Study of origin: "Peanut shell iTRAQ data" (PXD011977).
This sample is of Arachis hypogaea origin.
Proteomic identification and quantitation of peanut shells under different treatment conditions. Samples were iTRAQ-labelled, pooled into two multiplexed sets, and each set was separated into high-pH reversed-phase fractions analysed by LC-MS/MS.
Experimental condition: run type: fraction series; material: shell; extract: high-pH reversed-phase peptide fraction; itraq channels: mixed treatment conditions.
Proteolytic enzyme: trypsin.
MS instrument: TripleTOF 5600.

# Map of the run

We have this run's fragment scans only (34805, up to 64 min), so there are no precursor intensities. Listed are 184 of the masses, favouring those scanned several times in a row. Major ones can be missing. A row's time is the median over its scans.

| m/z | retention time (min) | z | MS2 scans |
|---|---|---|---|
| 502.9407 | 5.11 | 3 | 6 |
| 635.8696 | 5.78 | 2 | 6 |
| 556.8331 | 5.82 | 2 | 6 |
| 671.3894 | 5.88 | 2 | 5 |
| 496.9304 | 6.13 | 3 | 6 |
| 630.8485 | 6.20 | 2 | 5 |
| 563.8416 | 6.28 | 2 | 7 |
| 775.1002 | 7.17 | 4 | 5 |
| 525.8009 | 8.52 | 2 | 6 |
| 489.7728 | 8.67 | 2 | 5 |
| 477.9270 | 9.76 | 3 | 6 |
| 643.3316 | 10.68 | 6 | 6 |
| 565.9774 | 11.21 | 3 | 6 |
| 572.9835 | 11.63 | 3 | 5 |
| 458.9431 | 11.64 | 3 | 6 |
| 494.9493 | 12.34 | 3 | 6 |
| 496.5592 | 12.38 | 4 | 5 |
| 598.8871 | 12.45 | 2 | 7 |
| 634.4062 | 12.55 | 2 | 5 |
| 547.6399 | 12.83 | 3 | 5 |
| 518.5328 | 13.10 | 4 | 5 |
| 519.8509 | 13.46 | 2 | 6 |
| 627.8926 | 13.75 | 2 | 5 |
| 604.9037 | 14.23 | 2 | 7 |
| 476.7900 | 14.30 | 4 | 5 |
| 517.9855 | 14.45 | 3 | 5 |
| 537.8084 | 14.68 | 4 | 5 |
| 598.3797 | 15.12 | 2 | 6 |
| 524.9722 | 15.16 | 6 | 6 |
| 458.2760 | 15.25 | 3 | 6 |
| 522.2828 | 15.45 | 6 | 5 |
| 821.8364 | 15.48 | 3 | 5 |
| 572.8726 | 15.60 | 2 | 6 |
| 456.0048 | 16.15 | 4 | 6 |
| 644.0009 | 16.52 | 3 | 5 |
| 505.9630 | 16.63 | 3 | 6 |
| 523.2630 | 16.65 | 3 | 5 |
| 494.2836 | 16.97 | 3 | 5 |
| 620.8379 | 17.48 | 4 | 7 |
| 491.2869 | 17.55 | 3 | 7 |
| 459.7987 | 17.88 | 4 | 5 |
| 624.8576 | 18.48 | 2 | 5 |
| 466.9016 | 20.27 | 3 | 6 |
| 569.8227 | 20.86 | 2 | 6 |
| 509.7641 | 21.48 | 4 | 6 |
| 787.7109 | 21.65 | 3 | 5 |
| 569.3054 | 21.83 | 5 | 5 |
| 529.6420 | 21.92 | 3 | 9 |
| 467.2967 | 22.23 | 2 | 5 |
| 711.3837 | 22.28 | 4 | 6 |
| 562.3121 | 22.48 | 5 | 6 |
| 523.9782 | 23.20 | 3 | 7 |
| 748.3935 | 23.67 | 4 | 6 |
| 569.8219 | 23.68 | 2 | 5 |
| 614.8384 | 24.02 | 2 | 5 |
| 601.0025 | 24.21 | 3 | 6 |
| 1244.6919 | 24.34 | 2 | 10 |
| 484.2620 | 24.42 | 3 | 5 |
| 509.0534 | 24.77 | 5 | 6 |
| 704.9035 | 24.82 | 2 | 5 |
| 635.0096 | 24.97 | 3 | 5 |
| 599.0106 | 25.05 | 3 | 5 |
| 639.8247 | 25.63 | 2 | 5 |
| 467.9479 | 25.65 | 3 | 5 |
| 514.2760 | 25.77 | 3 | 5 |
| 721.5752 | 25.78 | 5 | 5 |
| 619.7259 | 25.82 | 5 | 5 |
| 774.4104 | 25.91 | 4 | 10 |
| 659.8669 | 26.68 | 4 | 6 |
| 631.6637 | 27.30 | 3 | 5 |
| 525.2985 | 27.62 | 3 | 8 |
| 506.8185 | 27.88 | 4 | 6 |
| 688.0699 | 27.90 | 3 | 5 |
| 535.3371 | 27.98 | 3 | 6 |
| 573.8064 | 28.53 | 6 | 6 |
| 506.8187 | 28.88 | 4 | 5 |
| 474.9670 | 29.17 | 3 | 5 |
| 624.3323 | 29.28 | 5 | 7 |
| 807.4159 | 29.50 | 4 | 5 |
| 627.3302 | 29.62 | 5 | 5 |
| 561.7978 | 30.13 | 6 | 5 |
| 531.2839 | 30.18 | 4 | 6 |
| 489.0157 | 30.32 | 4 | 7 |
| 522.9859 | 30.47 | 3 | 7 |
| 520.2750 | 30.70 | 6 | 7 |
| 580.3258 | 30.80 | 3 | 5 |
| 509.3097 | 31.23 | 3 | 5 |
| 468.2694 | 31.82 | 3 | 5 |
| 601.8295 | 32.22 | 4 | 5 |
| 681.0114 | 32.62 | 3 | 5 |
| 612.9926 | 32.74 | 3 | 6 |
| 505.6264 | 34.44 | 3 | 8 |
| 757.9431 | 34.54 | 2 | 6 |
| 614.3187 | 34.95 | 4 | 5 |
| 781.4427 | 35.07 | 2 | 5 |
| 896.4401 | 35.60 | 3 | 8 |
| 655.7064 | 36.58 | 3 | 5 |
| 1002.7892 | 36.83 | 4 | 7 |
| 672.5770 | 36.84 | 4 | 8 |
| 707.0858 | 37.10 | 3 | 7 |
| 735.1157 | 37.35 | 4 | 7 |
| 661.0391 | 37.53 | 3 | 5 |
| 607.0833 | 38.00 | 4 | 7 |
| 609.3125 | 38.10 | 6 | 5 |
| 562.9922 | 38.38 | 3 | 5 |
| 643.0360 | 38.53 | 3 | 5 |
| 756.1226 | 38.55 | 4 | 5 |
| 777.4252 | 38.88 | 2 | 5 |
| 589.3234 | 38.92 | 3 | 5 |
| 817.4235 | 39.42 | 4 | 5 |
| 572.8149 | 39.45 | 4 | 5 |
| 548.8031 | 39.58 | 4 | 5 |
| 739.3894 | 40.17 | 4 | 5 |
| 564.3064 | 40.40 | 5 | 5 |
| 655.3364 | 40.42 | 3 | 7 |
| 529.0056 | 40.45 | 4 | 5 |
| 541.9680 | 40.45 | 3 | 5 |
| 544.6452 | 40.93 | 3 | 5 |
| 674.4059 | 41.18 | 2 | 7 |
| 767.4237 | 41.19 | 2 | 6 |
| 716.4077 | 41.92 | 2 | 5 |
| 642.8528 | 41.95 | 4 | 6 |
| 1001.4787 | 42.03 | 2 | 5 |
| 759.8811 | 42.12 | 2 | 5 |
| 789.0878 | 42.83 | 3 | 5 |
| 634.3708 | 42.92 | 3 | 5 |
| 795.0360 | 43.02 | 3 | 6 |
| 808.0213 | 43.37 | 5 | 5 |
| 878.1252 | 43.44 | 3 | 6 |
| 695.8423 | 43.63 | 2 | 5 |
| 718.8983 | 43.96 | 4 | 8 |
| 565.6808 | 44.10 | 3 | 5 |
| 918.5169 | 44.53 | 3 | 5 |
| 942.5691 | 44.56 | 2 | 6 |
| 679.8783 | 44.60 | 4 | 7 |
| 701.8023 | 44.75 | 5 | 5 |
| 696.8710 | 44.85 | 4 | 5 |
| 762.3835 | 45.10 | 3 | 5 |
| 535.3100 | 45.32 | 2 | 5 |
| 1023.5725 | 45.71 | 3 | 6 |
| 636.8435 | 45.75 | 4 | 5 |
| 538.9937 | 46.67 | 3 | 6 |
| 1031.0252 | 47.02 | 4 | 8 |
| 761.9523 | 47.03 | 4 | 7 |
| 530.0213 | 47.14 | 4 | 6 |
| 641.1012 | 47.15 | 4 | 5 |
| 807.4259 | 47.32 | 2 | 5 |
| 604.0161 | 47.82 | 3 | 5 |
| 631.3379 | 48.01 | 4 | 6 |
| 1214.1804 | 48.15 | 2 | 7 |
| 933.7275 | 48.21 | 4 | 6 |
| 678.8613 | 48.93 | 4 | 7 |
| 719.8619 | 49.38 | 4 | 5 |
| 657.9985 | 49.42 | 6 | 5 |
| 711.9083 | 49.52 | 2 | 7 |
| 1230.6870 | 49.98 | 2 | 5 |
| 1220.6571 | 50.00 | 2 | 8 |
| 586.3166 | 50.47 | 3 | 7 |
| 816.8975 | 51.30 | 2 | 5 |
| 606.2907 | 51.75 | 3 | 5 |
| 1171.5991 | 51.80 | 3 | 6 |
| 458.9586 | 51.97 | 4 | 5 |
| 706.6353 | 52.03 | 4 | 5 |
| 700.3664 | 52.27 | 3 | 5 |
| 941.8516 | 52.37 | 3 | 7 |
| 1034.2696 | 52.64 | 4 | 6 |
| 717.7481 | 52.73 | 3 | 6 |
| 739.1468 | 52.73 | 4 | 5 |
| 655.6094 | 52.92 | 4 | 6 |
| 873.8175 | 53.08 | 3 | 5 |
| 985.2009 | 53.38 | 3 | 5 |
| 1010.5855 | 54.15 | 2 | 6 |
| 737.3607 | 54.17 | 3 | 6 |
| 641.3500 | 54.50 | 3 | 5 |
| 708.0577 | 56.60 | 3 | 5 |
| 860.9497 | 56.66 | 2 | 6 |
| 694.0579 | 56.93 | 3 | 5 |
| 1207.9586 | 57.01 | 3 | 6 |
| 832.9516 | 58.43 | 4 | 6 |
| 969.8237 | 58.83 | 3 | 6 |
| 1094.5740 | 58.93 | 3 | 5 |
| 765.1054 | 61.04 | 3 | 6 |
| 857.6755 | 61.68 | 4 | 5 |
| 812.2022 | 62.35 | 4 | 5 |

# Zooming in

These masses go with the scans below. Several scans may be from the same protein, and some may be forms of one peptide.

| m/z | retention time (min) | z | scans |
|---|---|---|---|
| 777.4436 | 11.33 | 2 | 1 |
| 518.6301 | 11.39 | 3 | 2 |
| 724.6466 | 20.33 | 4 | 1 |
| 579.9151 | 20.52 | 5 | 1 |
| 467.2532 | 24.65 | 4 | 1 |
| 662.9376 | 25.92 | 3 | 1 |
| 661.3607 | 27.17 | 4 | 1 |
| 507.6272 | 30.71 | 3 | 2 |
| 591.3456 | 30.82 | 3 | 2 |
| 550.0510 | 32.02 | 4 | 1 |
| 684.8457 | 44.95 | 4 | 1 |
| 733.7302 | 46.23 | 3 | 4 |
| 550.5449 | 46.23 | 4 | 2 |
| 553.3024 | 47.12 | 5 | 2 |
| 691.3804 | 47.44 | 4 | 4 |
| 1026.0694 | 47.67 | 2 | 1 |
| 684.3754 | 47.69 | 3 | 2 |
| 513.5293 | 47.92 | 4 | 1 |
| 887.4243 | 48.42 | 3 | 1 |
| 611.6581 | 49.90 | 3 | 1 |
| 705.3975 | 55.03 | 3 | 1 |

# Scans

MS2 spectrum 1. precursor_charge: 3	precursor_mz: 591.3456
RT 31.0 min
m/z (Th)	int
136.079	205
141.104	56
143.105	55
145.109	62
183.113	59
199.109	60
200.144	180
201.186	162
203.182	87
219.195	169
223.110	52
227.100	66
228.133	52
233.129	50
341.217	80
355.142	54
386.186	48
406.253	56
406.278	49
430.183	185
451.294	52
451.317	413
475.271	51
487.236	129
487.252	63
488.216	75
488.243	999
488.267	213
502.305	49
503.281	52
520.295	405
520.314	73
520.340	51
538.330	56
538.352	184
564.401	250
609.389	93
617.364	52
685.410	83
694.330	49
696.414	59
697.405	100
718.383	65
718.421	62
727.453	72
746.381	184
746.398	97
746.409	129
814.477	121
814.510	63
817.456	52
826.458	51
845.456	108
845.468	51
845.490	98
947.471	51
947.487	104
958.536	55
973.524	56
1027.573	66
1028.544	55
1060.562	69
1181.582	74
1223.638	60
Peptide call: (itraq8)-TNPEVLSYLK(itraq8) [firm, 99%]
From: Prolyl endopeptidase (Ahy_B09g099617, A0A444XV98)
Peak annotations: 451.317 -> y1 | 520.295 -> b2 | 564.401 -> y2 | 136.079 -> immonium Y | 746.398 -> b4 | 727.453 -> y3 | 1027.573 -> b7-H2O | 814.510 -> y4 | 406.253 -> b1 | 958.536 -> b6 | 1028.544 -> b7-NH3 | 503.281 -> b2-NH3 | 617.364 -> b3 | 845.468 -> b5

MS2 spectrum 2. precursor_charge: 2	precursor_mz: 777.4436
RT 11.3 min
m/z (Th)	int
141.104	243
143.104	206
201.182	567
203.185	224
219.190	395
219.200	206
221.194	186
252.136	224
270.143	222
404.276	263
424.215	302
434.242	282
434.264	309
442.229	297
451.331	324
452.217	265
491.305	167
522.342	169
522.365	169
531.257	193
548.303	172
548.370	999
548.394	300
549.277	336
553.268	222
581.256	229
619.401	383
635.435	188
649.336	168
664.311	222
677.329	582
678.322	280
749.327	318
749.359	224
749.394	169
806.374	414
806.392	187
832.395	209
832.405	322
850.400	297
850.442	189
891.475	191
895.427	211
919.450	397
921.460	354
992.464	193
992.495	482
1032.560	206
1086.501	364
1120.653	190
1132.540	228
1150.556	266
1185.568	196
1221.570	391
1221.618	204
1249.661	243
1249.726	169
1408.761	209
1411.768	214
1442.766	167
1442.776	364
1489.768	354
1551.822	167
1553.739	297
Peptide call: (itraq8)-EGGEEIIAK(itraq8) [good, 90%]
From: a variant or close relative of Alpha-1,4 glucan phosphorylase (Ahy_B10g105641, A0A444X8G9)
Peak annotations: 677.329 -> b4 | 919.450 -> b6 | 1032.560 -> b7 | 891.475 -> a6 | 1120.653 -> y8 | 635.435 -> y3 | 806.392 -> b5 | 548.303 -> b3 | 522.365 -> y2

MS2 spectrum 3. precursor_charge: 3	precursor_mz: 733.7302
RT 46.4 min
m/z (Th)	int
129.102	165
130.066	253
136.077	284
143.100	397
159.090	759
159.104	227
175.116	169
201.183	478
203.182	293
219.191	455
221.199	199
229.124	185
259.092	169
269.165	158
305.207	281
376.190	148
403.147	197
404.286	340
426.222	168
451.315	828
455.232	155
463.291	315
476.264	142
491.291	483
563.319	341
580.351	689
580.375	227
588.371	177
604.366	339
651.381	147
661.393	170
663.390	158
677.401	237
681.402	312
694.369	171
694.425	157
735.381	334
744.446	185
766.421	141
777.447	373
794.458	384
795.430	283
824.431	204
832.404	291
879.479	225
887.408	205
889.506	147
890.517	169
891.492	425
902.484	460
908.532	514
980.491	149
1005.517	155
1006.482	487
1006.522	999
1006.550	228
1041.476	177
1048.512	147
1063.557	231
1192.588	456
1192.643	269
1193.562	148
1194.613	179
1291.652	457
Peptide call: (itraq8)-WIGTEDWVLNTEK(itraq8) [firm, 99%]
From: Alpha-1,4 glucan phosphorylase (Ahy_B10g105641, A0A444X8G9)
Peak annotations: 1006.522 -> b6 | 451.315 -> y1 | 159.090 -> immonium W | 580.351 -> y2 | 908.532 -> y5 | 491.291 -> b1 | 1291.652 -> b8 | 1192.588 -> b7 | 891.492 -> b5 | 777.447 -> y4-H2O | 604.366 -> b2 | 463.291 -> a1 | 681.402 -> y3 | 403.147 -> internal-GTED | 744.446 -> b4-H2O | 661.393 -> b3 | 890.517 -> y5-H2O | 663.390 -> y3-H2O

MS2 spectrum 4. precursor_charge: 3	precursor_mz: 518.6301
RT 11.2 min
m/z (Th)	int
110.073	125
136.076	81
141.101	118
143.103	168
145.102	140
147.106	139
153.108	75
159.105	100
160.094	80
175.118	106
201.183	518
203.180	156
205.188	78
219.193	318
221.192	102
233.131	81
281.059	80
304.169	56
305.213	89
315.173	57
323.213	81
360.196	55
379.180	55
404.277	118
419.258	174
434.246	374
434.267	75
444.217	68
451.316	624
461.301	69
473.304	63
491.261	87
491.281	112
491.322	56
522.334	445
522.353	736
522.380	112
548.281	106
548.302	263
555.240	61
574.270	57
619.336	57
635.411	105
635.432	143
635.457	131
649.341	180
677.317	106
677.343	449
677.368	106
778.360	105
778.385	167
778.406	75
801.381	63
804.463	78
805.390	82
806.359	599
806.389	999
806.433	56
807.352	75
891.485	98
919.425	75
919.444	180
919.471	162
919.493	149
Same neutral mass as scan 2, at another charge and at about the same time. Recurring here: that scan's b3, b4, b5, y2 and y3.
Peptide call: (itraq8)-EGGEEIIAK(itraq8) [firm, 99%]
From: a variant or close relative of Alpha-1,4 glucan phosphorylase (Ahy_B10g105641, A0A444X8G9)
Peak annotations: 806.389 -> b5 | 522.353 -> y2 | 451.316 -> y1 | 677.343 -> b4 | 548.302 -> b3 | 919.471 -> b6 | 635.432 -> y3 | 491.281 -> b2 | 305.213 -> intact tag

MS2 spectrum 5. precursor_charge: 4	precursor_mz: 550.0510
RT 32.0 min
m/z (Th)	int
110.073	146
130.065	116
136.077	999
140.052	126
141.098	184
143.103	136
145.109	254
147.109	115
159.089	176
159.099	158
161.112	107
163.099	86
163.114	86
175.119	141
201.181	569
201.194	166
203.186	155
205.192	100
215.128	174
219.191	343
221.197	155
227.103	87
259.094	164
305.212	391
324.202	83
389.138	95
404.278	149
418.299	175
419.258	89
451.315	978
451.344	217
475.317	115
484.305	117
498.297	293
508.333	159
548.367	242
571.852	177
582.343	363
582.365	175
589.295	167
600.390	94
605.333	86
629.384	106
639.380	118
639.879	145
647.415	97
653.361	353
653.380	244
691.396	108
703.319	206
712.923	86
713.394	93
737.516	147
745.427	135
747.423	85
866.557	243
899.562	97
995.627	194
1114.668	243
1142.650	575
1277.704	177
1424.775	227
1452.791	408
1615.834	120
Peptide call: (itraq8)-K(itraq8)EEFYFYMK(itraq8) [firm, 99%]
From: Prolyl endopeptidase (Ahy_B09g099617, A0A444XV98)
Peak annotations: 136.077 -> immonium Y | 451.315 -> y1 | 1142.650 -> b4 | 1452.791 -> b6 | 305.212 -> intact tag | 653.361 -> b5 2+ | 498.297 -> b3 2+ | 866.557 -> b2 | 1114.668 -> a4 | 582.365 -> y2 | 737.516 -> b1 | 745.427 -> y3 | 1615.834 -> b7

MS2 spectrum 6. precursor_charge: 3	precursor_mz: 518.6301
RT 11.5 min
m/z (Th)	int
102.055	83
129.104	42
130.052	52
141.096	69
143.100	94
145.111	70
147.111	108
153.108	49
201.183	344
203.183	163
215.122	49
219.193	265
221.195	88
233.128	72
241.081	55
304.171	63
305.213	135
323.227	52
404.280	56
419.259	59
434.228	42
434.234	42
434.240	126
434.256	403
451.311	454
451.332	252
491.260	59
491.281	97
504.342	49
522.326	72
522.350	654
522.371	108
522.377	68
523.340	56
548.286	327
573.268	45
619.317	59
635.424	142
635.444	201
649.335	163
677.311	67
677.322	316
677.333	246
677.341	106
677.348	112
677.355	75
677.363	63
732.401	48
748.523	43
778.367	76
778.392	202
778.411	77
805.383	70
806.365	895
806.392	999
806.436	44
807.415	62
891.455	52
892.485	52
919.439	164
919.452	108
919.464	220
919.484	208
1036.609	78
Same precursor as scan 4 and at about the same time. Recurring here: scan 4's b2, b4, b5, b6, y1, y2 and y3.
Peptide call: (itraq8)-EGGEEIIAK(itraq8) [firm, 99%]
From: a variant or close relative of Alpha-1,4 glucan phosphorylase (Ahy_B10g105641, A0A444X8G9)
Peak annotations: 806.392 -> b5 | 522.350 -> y2 | 451.311 -> y1 | 434.256 -> b1 | 919.464 -> b6 | 778.392 -> a5 | 635.444 -> y3 | 305.213 -> intact tag | 677.341 -> b4 | 491.281 -> b2 | 102.055 -> immonium E | 504.342 -> y2-H2O | 748.523 -> y4

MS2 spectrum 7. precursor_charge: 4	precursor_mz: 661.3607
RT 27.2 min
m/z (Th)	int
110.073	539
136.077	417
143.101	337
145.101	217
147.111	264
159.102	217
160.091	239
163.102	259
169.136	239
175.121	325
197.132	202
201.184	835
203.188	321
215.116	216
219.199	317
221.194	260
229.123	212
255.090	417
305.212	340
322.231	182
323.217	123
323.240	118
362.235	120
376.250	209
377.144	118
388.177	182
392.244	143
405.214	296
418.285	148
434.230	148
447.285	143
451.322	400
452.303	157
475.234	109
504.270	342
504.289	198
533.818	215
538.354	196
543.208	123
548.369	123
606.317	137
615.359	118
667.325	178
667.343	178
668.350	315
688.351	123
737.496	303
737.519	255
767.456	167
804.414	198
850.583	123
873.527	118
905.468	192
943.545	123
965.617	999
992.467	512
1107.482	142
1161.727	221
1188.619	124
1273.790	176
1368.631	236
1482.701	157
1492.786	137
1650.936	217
Peptide call: (itraq8)-K(itraq8)IDPVLGGFDSTHYVTER [firm, 99%]
From: Prolyl endopeptidase (Ahy_B09g099617, A0A444XV98)
Peak annotations: 965.617 -> b3 | 110.073 -> immonium H | 992.467 -> y8 | 136.077 -> immonium Y | 504.270 -> y4 | 305.212 -> intact tag | 175.121 -> y1 | 405.214 -> y3 | 737.519 -> b1 | 1368.631 -> y12 | 1161.727 -> b5 | 1650.936 -> b10 | 804.414 -> y6 | 388.177 -> y3-NH3 | 667.343 -> y5 | 850.583 -> b2 | 377.144 -> internal-GGFD

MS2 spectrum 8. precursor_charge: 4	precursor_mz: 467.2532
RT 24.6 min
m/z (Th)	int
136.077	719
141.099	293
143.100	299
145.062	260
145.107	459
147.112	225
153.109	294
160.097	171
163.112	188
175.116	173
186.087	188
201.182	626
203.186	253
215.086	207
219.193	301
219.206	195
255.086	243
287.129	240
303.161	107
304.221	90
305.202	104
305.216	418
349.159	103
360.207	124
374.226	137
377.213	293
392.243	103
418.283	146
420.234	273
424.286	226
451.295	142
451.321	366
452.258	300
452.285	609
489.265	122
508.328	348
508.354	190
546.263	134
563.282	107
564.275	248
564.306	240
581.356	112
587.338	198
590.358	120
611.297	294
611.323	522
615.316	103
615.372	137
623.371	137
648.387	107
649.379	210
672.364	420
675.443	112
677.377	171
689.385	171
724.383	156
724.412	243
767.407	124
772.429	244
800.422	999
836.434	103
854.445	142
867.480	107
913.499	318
Peptide call: (itraq8)-FYGQIVSGSDGK(itraq8) [firm, 99%]
From: Alpha-1,4 glucan phosphorylase (Ahy_B10g105641, A0A444X8G9)
Peak annotations: 800.422 -> b4 | 136.077 -> immonium Y | 452.285 -> b1 | 672.364 -> b3 | 451.321 -> y1 | 913.499 -> b5 | 772.429 -> a4 | 424.286 -> a1 | 587.338 -> a2 | 854.445 -> y6 | 623.371 -> y3 | 767.407 -> y5 | 836.434 -> y6-H2O

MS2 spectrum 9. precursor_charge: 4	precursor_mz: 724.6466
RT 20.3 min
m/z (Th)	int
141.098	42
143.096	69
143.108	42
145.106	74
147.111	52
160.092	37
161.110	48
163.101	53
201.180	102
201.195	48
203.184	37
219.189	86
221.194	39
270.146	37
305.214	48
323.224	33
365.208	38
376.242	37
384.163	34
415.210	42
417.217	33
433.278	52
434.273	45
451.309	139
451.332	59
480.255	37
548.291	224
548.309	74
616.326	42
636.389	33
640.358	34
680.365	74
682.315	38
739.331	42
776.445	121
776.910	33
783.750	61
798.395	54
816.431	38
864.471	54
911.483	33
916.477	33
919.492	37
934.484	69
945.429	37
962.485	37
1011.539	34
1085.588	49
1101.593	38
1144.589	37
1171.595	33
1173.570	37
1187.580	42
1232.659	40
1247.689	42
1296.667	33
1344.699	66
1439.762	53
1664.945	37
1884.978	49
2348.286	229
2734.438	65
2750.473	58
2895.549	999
Peptide call: (itraq8)-QDEREPATLPSSLRPTFNTK(itraq8) [good, 90%]
From: NADH dehydrogenase [ubiquinone] iron-sulfur protein 1, mitochondrial (Ahy_B03g062966, A0A444ZVU5)
Peak annotations: 2348.286 -> y18 | 548.291 -> b2 | 776.445 -> y11 2+ | 934.484 -> b14-NH3 2+ | 1344.699 -> b9 | 433.278 -> b1 | 1884.978 -> b14 | 305.214 -> intact tag | 616.326 -> b8 2+ | 816.431 -> b4-NH3 | 1101.593 -> y17-NH3 2+ | 270.146 -> internal-PAT | 1664.945 -> y12 | 962.485 -> b5 | 417.217 -> b4 2+

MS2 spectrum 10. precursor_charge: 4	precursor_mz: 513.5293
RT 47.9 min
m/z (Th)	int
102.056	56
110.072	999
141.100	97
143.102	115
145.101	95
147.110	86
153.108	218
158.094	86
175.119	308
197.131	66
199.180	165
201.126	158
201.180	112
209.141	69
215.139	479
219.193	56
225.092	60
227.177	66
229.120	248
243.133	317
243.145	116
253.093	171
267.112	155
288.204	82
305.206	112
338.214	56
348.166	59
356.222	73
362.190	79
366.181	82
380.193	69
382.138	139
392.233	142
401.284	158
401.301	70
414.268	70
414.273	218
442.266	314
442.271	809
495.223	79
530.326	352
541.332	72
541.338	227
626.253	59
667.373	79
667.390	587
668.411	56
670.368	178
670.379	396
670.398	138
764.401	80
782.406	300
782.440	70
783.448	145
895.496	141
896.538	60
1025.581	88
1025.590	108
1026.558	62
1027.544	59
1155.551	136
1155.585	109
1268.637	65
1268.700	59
Peptide call: (itraq8)-HVEIIEMIDHELIR [firm, 99%]
From: Alpha-1,4 glucan phosphorylase (Ahy_B10g105641, A0A444X8G9)
Peak annotations: 110.072 -> immonium H | 442.271 -> b1 | 667.390 -> y5 | 215.139 -> internal-EI-CO | 670.379 -> b3 | 530.326 -> y4 | 243.133 -> internal-EI | 175.119 -> y1 | 782.406 -> y6 | 541.338 -> b2 | 414.273 -> a1 | 253.093 -> internal-DH | 199.180 -> internal-II-CO | 401.284 -> y3 | 392.233 -> b4 2+ | 895.496 -> y7 | 1155.585 -> y9 | 1025.590 -> b6 | 158.094 -> y1-NH3 | 288.204 -> y2 | 764.401 -> y6-H2O | 380.193 -> internal-HEL | 227.177 -> internal-II | 1026.558 -> y8 | 896.538 -> b5

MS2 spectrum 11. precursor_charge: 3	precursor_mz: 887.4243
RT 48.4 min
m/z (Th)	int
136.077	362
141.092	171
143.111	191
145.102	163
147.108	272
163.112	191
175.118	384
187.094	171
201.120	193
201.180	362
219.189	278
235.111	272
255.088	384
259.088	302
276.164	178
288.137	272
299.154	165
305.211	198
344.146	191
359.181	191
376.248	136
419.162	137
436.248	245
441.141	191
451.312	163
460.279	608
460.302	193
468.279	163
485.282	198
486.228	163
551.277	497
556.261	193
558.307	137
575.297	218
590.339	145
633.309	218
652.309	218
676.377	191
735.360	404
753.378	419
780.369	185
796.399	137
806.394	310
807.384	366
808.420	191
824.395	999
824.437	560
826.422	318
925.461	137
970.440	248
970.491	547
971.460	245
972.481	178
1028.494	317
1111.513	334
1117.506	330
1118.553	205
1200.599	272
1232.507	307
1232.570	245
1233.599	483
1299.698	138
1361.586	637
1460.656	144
Peptide call: (itraq8)-MDTTAFGTAVEN(deam)FYMTDAITR [good, 90%]
From: NADH dehydrogenase [ubiquinone] iron-sulfur protein 1, mitochondrial (Ahy_B03g062966, A0A444ZVU5)
Peak annotations: 824.395 -> b5 | 1361.586 -> y11 | 460.279 -> y4 | 551.277 -> b2 | 753.378 -> b4 | 735.360 -> b4-H2O | 175.118 -> y1 | 807.384 -> y7 | 136.077 -> immonium Y | 1111.513 -> b8-H2O | 1117.506 -> y9 | 1028.494 -> b7 | 806.394 -> b5-H2O | 1200.599 -> b9 | 970.440 -> y8 | 436.248 -> b1 | 971.460 -> b6 | 1232.570 -> y10 | 305.211 -> intact tag | 344.146 -> internal-VEN(deam) | 276.164 -> y2 | 1460.656 -> y12

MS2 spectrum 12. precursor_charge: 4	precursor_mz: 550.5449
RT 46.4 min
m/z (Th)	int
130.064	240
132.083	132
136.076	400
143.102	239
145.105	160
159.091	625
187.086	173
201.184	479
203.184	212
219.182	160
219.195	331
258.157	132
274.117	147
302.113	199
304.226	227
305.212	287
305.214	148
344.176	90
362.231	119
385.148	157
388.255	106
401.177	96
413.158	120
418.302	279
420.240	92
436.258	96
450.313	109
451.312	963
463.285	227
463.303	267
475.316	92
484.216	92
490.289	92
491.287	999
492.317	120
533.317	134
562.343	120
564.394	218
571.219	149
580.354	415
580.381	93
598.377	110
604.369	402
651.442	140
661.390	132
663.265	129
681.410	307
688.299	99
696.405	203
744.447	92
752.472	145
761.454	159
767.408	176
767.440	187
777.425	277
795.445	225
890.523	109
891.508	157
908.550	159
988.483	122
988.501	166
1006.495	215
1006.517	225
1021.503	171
Same neutral mass as scan 3, at another charge and at about the same time. Recurring here: that scan's b1, b2, b3, b6, y1, y2 and y3.
Peptide call: (itraq8)-WIGTEDWVLNTEK(itraq8) [firm, 99%]
From: Alpha-1,4 glucan phosphorylase (Ahy_B10g105641, A0A444X8G9)
Peak annotations: 491.287 -> b1 | 451.312 -> y1 | 159.091 -> immonium W | 580.354 -> y2 | 604.369 -> b2 | 681.410 -> y3 | 305.212 -> intact tag | 777.425 -> y4-H2O | 463.285 -> a1 | 795.445 -> y4 | 1006.517 -> b6 | 988.501 -> b6-H2O | 891.508 -> y5-NH3 | 661.390 -> b3 | 562.343 -> y2-H2O | 890.523 -> y5-H2O | 401.177 -> internal-DWV

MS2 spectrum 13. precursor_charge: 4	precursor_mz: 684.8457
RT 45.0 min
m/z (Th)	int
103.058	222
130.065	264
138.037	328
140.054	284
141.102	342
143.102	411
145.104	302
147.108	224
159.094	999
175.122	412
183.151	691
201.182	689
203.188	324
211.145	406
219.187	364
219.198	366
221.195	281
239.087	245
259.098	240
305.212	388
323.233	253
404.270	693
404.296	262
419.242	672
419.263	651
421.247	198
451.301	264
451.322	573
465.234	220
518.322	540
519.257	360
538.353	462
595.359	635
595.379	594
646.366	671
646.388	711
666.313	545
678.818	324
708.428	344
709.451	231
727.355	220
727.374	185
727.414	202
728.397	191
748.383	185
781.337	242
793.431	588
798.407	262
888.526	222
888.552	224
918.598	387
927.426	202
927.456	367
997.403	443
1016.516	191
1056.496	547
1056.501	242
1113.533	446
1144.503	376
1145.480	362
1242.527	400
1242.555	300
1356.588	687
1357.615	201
Peptide call: unassigned

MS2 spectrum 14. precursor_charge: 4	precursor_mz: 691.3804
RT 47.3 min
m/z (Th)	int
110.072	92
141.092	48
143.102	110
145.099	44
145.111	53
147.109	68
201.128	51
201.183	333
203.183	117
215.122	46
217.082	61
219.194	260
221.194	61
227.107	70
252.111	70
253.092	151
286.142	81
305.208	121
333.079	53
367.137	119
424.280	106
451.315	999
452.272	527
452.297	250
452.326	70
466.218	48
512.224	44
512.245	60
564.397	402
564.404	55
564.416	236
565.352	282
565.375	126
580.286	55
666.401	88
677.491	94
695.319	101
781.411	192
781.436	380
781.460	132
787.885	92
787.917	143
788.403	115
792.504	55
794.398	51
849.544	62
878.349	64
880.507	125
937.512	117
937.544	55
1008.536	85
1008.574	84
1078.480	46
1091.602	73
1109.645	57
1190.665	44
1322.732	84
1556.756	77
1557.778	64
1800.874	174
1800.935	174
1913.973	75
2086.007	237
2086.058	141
Peptide call: (itraq8)-FITDVGATVNHDPEIGDLLK(itraq8) [firm, 99%]
From: Alpha-1,4 glucan phosphorylase (Ahy_B10g105641, A0A444X8G9)
Peak annotations: 451.315 -> y1 | 781.436 -> b4 | 1800.935 -> b14 | 787.917 -> b12 2+ | 2086.058 -> b17 | 565.375 -> b2 | 880.507 -> b5 | 367.137 -> internal-NHD | 424.280 -> a1 | 677.491 -> y3 | 110.072 -> immonium H | 666.401 -> b3 | 1008.574 -> b7 | 1322.732 -> b10 | 286.142 -> internal-IGD | 1913.973 -> b15 | 1091.602 -> b8-H2O | 1557.778 -> b12-NH3 | 849.544 -> y5 | 937.544 -> b6 | 564.404 -> y2 | 792.504 -> y4 | 1190.665 -> b9-H2O

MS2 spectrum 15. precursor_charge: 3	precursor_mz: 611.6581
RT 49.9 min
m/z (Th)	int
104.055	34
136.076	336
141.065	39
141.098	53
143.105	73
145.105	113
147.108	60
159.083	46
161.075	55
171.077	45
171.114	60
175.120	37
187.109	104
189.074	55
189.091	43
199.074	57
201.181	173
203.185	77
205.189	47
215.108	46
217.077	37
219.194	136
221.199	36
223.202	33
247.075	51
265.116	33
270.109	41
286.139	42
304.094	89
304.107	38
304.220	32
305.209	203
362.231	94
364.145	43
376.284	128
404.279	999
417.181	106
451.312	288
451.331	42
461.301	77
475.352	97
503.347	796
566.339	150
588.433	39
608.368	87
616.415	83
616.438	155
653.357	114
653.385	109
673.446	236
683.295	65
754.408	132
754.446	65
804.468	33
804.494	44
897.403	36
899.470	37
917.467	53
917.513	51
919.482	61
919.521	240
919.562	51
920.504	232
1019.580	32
Peptide call: (itraq8)-GVFITIVDYSEER picked at isotope +1 [tentative, 45%]; something else [tentative, 55%]
From: Enoyl reductase (ER) domain-containing protein (Ahy_A10g049260, A0A445B6U9), if the peptide is right
Peak annotations: 136.076 -> immonium Y | 305.209 -> intact tag | 362.231 -> b1 | 608.368 -> b3 | 461.301 -> b2 | 683.295 -> y5 | 804.494 -> b5-H2O | 175.120 -> y1 | 897.403 -> y7

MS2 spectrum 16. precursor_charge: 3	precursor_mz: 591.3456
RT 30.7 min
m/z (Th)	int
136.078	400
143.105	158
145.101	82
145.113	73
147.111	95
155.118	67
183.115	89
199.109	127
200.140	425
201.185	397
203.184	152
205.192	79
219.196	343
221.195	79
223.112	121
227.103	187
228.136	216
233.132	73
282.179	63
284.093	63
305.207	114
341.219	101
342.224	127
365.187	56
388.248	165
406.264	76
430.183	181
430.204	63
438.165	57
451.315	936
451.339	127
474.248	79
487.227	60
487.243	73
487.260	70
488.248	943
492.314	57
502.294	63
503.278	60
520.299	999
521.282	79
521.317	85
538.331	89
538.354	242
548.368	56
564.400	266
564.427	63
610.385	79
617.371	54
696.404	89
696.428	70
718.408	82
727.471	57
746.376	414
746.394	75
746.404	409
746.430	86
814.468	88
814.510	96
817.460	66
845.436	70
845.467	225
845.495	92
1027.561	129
The same precursor as scan 1 and at about the same time. Shared peaks include scan 1's b2, b4, b5, y1, y2 and y4.
Peptide call: (itraq8)-TNPEVLSYLK(itraq8) [firm, 99%]
From: Prolyl endopeptidase (Ahy_B09g099617, A0A444XV98)
Peak annotations: 520.299 -> b2 | 451.315 -> y1 | 136.078 -> immonium Y | 564.400 -> y2 | 845.467 -> b5 | 1027.561 -> b7-H2O | 814.510 -> y4 | 406.264 -> b1 | 746.394 -> b4 | 502.294 -> b2-H2O | 503.278 -> b2-NH3 | 727.471 -> y3 | 492.314 -> a2

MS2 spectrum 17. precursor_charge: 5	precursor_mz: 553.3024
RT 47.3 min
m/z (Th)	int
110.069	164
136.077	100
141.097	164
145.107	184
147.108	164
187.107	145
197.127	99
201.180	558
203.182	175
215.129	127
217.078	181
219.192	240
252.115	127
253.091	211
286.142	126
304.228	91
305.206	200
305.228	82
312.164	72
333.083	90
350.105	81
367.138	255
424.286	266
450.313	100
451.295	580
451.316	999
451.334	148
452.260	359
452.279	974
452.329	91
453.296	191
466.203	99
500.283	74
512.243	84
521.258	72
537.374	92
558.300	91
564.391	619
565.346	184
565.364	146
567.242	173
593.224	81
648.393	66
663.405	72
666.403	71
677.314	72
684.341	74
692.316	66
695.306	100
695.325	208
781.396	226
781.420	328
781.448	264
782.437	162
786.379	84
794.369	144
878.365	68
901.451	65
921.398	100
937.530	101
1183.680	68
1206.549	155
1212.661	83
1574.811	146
The same neutral mass as scan 14, at another charge and at about the same time. Shared peaks include that scan's b2, b3, b4, b6 and y1.
Peptide call: (itraq8)-FITDVGATVNHDPEIGDLLK(itraq8) [good, 90%]
From: Alpha-1,4 glucan phosphorylase (Ahy_B10g105641, A0A444X8G9)
Peak annotations: 451.316 -> y1 | 452.279 -> b1 | 424.286 -> a1 | 781.448 -> b4 | 367.138 -> internal-NHD | 110.069 -> immonium H | 1574.811 -> b12 | 565.364 -> b2 | 937.530 -> b6 | 466.203 -> internal-VNHD | 537.374 -> a2 | 666.403 -> b3 | 648.393 -> b3-H2O

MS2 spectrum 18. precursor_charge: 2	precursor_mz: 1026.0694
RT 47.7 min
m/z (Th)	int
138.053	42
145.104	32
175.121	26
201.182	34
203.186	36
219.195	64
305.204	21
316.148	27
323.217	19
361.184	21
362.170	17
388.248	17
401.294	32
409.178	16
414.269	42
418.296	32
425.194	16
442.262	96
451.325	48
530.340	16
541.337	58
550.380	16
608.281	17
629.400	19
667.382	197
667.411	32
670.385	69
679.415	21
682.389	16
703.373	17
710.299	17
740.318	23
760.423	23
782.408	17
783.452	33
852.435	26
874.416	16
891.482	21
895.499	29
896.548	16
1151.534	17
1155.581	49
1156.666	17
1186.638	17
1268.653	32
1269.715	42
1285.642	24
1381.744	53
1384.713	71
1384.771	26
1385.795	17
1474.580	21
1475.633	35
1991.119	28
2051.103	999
Same neutral mass as scan 10, at another charge and at about the same time. Recurring here: scan 10's b3, b5, y1, y3, y5, y6, y7 and y9.
Peptide call: (itraq8)-HVEIIEMIDHELIR [firm, 99%]
From: Alpha-1,4 glucan phosphorylase (Ahy_B10g105641, A0A444X8G9)
Peak annotations: 667.382 -> y5 | 670.385 -> b3 | 541.337 -> b2 | 1381.744 -> y11 | 1155.581 -> y9 | 414.269 -> a1 | 1269.715 -> b8 | 783.452 -> b4 | 401.294 -> y3 | 1268.653 -> y10 | 895.499 -> y7 | 175.121 -> y1 | 1384.771 -> b9 | 782.408 -> y6 | 530.340 -> y4 | 896.548 -> b5

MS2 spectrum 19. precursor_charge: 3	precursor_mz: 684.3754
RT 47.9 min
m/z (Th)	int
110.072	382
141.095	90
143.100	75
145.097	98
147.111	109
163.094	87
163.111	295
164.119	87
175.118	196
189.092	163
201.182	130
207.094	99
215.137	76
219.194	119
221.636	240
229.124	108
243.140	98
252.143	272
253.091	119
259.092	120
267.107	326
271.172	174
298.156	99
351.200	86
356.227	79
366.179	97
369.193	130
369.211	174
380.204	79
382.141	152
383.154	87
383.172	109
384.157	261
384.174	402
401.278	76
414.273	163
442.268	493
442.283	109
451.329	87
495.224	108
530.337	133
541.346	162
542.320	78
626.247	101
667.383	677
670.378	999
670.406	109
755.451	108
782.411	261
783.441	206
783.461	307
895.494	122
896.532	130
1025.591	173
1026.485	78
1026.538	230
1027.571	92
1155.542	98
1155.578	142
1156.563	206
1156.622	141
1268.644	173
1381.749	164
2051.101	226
Same neutral mass as scan 10, in a different charge state and at about the same time. Shared peaks include scan 10's y1, y3, y4, y5, y6, y7, y8 and y9.
Peptide call: (itraq8)-HVEIIEMIDHELIR [firm, 99%]
From: Alpha-1,4 glucan phosphorylase (Ahy_B10g105641, A0A444X8G9)
Peak annotations: 670.378 -> b3 | 667.383 -> y5 | 442.268 -> b1 | 110.072 -> immonium H | 267.107 -> internal-HE | 783.461 -> b4 | 782.411 -> y6 | 221.636 -> b1 2+ | 1026.538 -> y8 | 2051.101 -> parent | 175.118 -> y1 | 271.172 -> b2 2+ | 1025.591 -> b6 | 1268.644 -> y10 | 1381.749 -> y11 | 414.273 -> a1 | 541.346 -> b2 | 1155.578 -> y9 | 1156.622 -> b7 | 530.337 -> y4 | 896.532 -> b5 | 895.494 -> y7 | 253.091 -> internal-DH | 401.278 -> y3

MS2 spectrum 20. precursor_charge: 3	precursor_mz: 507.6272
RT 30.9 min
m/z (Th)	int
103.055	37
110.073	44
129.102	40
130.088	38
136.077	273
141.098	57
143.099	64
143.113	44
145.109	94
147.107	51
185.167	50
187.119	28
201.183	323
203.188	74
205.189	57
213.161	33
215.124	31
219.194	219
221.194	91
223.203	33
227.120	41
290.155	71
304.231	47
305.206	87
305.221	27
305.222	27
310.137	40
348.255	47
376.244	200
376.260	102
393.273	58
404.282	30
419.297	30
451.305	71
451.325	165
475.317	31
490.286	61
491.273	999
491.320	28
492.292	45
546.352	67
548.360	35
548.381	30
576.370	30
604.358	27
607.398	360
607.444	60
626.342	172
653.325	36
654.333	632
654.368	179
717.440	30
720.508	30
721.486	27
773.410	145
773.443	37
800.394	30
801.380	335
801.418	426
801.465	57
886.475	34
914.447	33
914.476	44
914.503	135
Peptide call: (itraq8)-ADYFLVGK(itraq8) [good, 85%]; something else [speculative, 15%]
From: Alpha-1,4 glucan phosphorylase (Ahy_B10g105641, A0A444X8G9)
Peak annotations: 491.273 -> b2 | 654.333 -> b3 | 801.418 -> b4 | 607.398 -> y3 | 136.077 -> immonium Y | 376.244 -> b1 | 626.342 -> a3 | 451.325 -> y1 | 773.410 -> a4 | 914.503 -> b5 | 348.255 -> a1 | 491.320 -> y2-NH3

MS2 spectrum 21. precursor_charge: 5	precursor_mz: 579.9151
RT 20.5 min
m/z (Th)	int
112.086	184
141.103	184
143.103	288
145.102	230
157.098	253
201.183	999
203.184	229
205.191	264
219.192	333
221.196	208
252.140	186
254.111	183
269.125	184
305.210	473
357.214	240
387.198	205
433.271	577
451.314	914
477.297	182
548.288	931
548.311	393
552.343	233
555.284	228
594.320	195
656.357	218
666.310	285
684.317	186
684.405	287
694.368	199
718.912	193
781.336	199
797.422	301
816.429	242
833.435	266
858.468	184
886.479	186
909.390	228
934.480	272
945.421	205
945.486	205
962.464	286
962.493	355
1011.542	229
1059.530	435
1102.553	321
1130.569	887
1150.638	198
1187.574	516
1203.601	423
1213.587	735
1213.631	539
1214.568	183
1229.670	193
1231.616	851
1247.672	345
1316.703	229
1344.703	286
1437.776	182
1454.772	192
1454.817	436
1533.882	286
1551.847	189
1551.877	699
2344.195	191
The same neutral mass as scan 9, in a different charge state and at about the same time. Recurring here: scan 9's b1, b2, b5 and b9.
Peptide call: (itraq8)-QDEREPATLPSSLRPTFNTK(itraq8) [firm, 99%]
From: NADH dehydrogenase [ubiquinone] iron-sulfur protein 1, mitochondrial (Ahy_B03g062966, A0A444ZVU5)
Peak annotations: 548.288 -> b2 | 451.314 -> y1 | 1130.569 -> b7 | 1231.616 -> b8 | 1551.877 -> y11 | 433.271 -> b1 | 1213.631 -> b8-H2O | 305.210 -> intact tag | 1454.817 -> y10 | 1059.530 -> b6 | 962.493 -> b5 | 684.405 -> y9 2+ | 1344.703 -> b9 | 1533.882 -> y11-H2O | 934.480 -> b14-NH3 2+ | 833.435 -> b4 | 816.429 -> b4-NH3 | 1316.703 -> a9 | 1150.638 -> y7-NH3 | 718.912 -> y10-H2O 2+ | 2344.195 -> b18 | 112.086 -> immonium R-NH3 | 1437.776 -> y10-NH3

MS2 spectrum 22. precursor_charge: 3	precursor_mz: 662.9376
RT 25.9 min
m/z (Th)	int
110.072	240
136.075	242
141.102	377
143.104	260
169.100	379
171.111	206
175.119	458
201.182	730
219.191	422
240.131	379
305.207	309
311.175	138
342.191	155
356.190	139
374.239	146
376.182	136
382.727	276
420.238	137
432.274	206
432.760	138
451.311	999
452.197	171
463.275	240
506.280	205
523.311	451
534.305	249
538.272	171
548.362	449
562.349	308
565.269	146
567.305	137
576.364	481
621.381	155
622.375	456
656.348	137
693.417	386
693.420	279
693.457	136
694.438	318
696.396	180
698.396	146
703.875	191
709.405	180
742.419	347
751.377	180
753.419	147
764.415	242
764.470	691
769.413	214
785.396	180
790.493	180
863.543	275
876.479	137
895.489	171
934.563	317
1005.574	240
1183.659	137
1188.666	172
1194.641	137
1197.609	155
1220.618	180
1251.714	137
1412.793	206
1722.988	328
Peptide call: none found

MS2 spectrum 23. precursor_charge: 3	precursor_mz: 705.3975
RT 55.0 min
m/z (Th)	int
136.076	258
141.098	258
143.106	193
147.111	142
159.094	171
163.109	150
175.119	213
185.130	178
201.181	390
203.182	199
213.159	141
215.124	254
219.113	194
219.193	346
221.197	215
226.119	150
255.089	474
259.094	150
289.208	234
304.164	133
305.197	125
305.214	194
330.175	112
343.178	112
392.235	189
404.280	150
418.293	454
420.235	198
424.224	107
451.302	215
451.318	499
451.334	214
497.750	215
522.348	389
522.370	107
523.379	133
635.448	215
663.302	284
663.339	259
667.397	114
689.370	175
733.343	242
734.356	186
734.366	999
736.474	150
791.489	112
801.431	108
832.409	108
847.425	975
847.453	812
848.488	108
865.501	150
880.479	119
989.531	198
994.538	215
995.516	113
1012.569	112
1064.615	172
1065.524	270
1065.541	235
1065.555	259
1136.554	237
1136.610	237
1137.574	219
Peptide call: (itraq8)-DQDAIFAAIETIAK(itraq8) [firm, 99%]
From: NADH dehydrogenase [ubiquinone] iron-sulfur protein 1, mitochondrial (Ahy_B03g062966, A0A444ZVU5)
Peak annotations: 734.366 -> b4 | 847.453 -> b5 | 451.318 -> y1 | 522.348 -> y2 | 1065.555 -> b7 | 1136.610 -> b8 | 635.448 -> y3 | 420.235 -> b1 | 305.214 -> intact tag | 736.474 -> y4 | 848.488 -> y5-NH3

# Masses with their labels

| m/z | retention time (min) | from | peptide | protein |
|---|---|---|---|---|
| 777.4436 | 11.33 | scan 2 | (itraq8)-EGGEEIIAK(itraq8) | a variant or close relative of Alpha-1,4 glucan phosphorylase (A0A444X8G9) |
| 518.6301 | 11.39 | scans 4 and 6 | (itraq8)-EGGEEIIAK(itraq8) | a variant or close relative of Alpha-1,4 glucan phosphorylase (A0A444X8G9) |
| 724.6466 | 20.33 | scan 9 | (itraq8)-QDEREPATLPSSLRPTFNTK(itraq8) | NADH dehydrogenase [ubiquinone] iron-sulfur protein 1, mitochondrial (A0A444ZVU5) |
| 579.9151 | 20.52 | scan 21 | (itraq8)-QDEREPATLPSSLRPTFNTK(itraq8) | NADH dehydrogenase [ubiquinone] iron-sulfur protein 1, mitochondrial (A0A444ZVU5) |
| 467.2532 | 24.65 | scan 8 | (itraq8)-FYGQIVSGSDGK(itraq8) | Alpha-1,4 glucan phosphorylase (A0A444X8G9) |
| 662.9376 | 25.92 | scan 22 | unknown | - |
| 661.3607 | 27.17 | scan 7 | (itraq8)-K(itraq8)IDPVLGGFDSTHYVTER | Prolyl endopeptidase (A0A444XV98) |
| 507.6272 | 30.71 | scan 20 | (itraq8)-ADYFLVGK(itraq8) | Alpha-1,4 glucan phosphorylase (A0A444X8G9) |
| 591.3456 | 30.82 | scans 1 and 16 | (itraq8)-TNPEVLSYLK(itraq8) | Prolyl endopeptidase (A0A444XV98) |
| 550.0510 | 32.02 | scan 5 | (itraq8)-K(itraq8)EEFYFYMK(itraq8) | Prolyl endopeptidase (A0A444XV98) |
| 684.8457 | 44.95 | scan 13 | unknown | - |
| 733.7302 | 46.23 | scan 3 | (itraq8)-WIGTEDWVLNTEK(itraq8) | Alpha-1,4 glucan phosphorylase (A0A444X8G9) |
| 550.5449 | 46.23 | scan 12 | (itraq8)-WIGTEDWVLNTEK(itraq8) | Alpha-1,4 glucan phosphorylase (A0A444X8G9) |
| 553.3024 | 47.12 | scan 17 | (itraq8)-FITDVGATVNHDPEIGDLLK(itraq8) | Alpha-1,4 glucan phosphorylase (A0A444X8G9) |
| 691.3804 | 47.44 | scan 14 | (itraq8)-FITDVGATVNHDPEIGDLLK(itraq8) | Alpha-1,4 glucan phosphorylase (A0A444X8G9) |
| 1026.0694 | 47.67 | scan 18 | (itraq8)-HVEIIEMIDHELIR | Alpha-1,4 glucan phosphorylase (A0A444X8G9) |
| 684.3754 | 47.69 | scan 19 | (itraq8)-HVEIIEMIDHELIR | Alpha-1,4 glucan phosphorylase (A0A444X8G9) |
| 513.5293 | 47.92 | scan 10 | (itraq8)-HVEIIEMIDHELIR | Alpha-1,4 glucan phosphorylase (A0A444X8G9) |
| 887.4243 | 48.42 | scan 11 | (itraq8)-MDTTAFGTAVEN(deam)FYMTDAITR | NADH dehydrogenase [ubiquinone] iron-sulfur protein 1, mitochondrial (A0A444ZVU5) |
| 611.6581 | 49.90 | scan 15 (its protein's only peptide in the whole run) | (itraq8)-GVFITIVDYSEER picked at isotope +1 (only a guess) | Enoyl reductase (ER) domain-containing protein (A0A445B6U9), if the peptide is right (rests on one peptide) |
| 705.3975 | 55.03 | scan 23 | (itraq8)-DQDAIFAAIETIAK(itraq8) | NADH dehydrogenase [ubiquinone] iron-sulfur protein 1, mitochondrial (A0A444ZVU5) |

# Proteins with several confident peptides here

- Scans 1, 5, 7 and 16: 3 peptides of Prolyl endopeptidase (Ahy_B09g099617, A0A444XV98). These scans cover residues 102-111, 492-509 and 677-685 of its 776 residues.
- Scans 2, 3, 4, 6, 8, 10, 12, 14, 17, 18, 19 and 20: 6 peptides of Alpha-1,4 glucan phosphorylase (Ahy_B10g105641, A0A444X8G9) or of its close relatives.
- Scans 9, 11, 21 and 23: 3 peptides of NADH dehydrogenase [ubiquinone] iron-sulfur protein 1, mitochondrial (Ahy_B03g062966, A0A444ZVU5). These scans cover residues 437-450 and 602-642 of its 656 residues.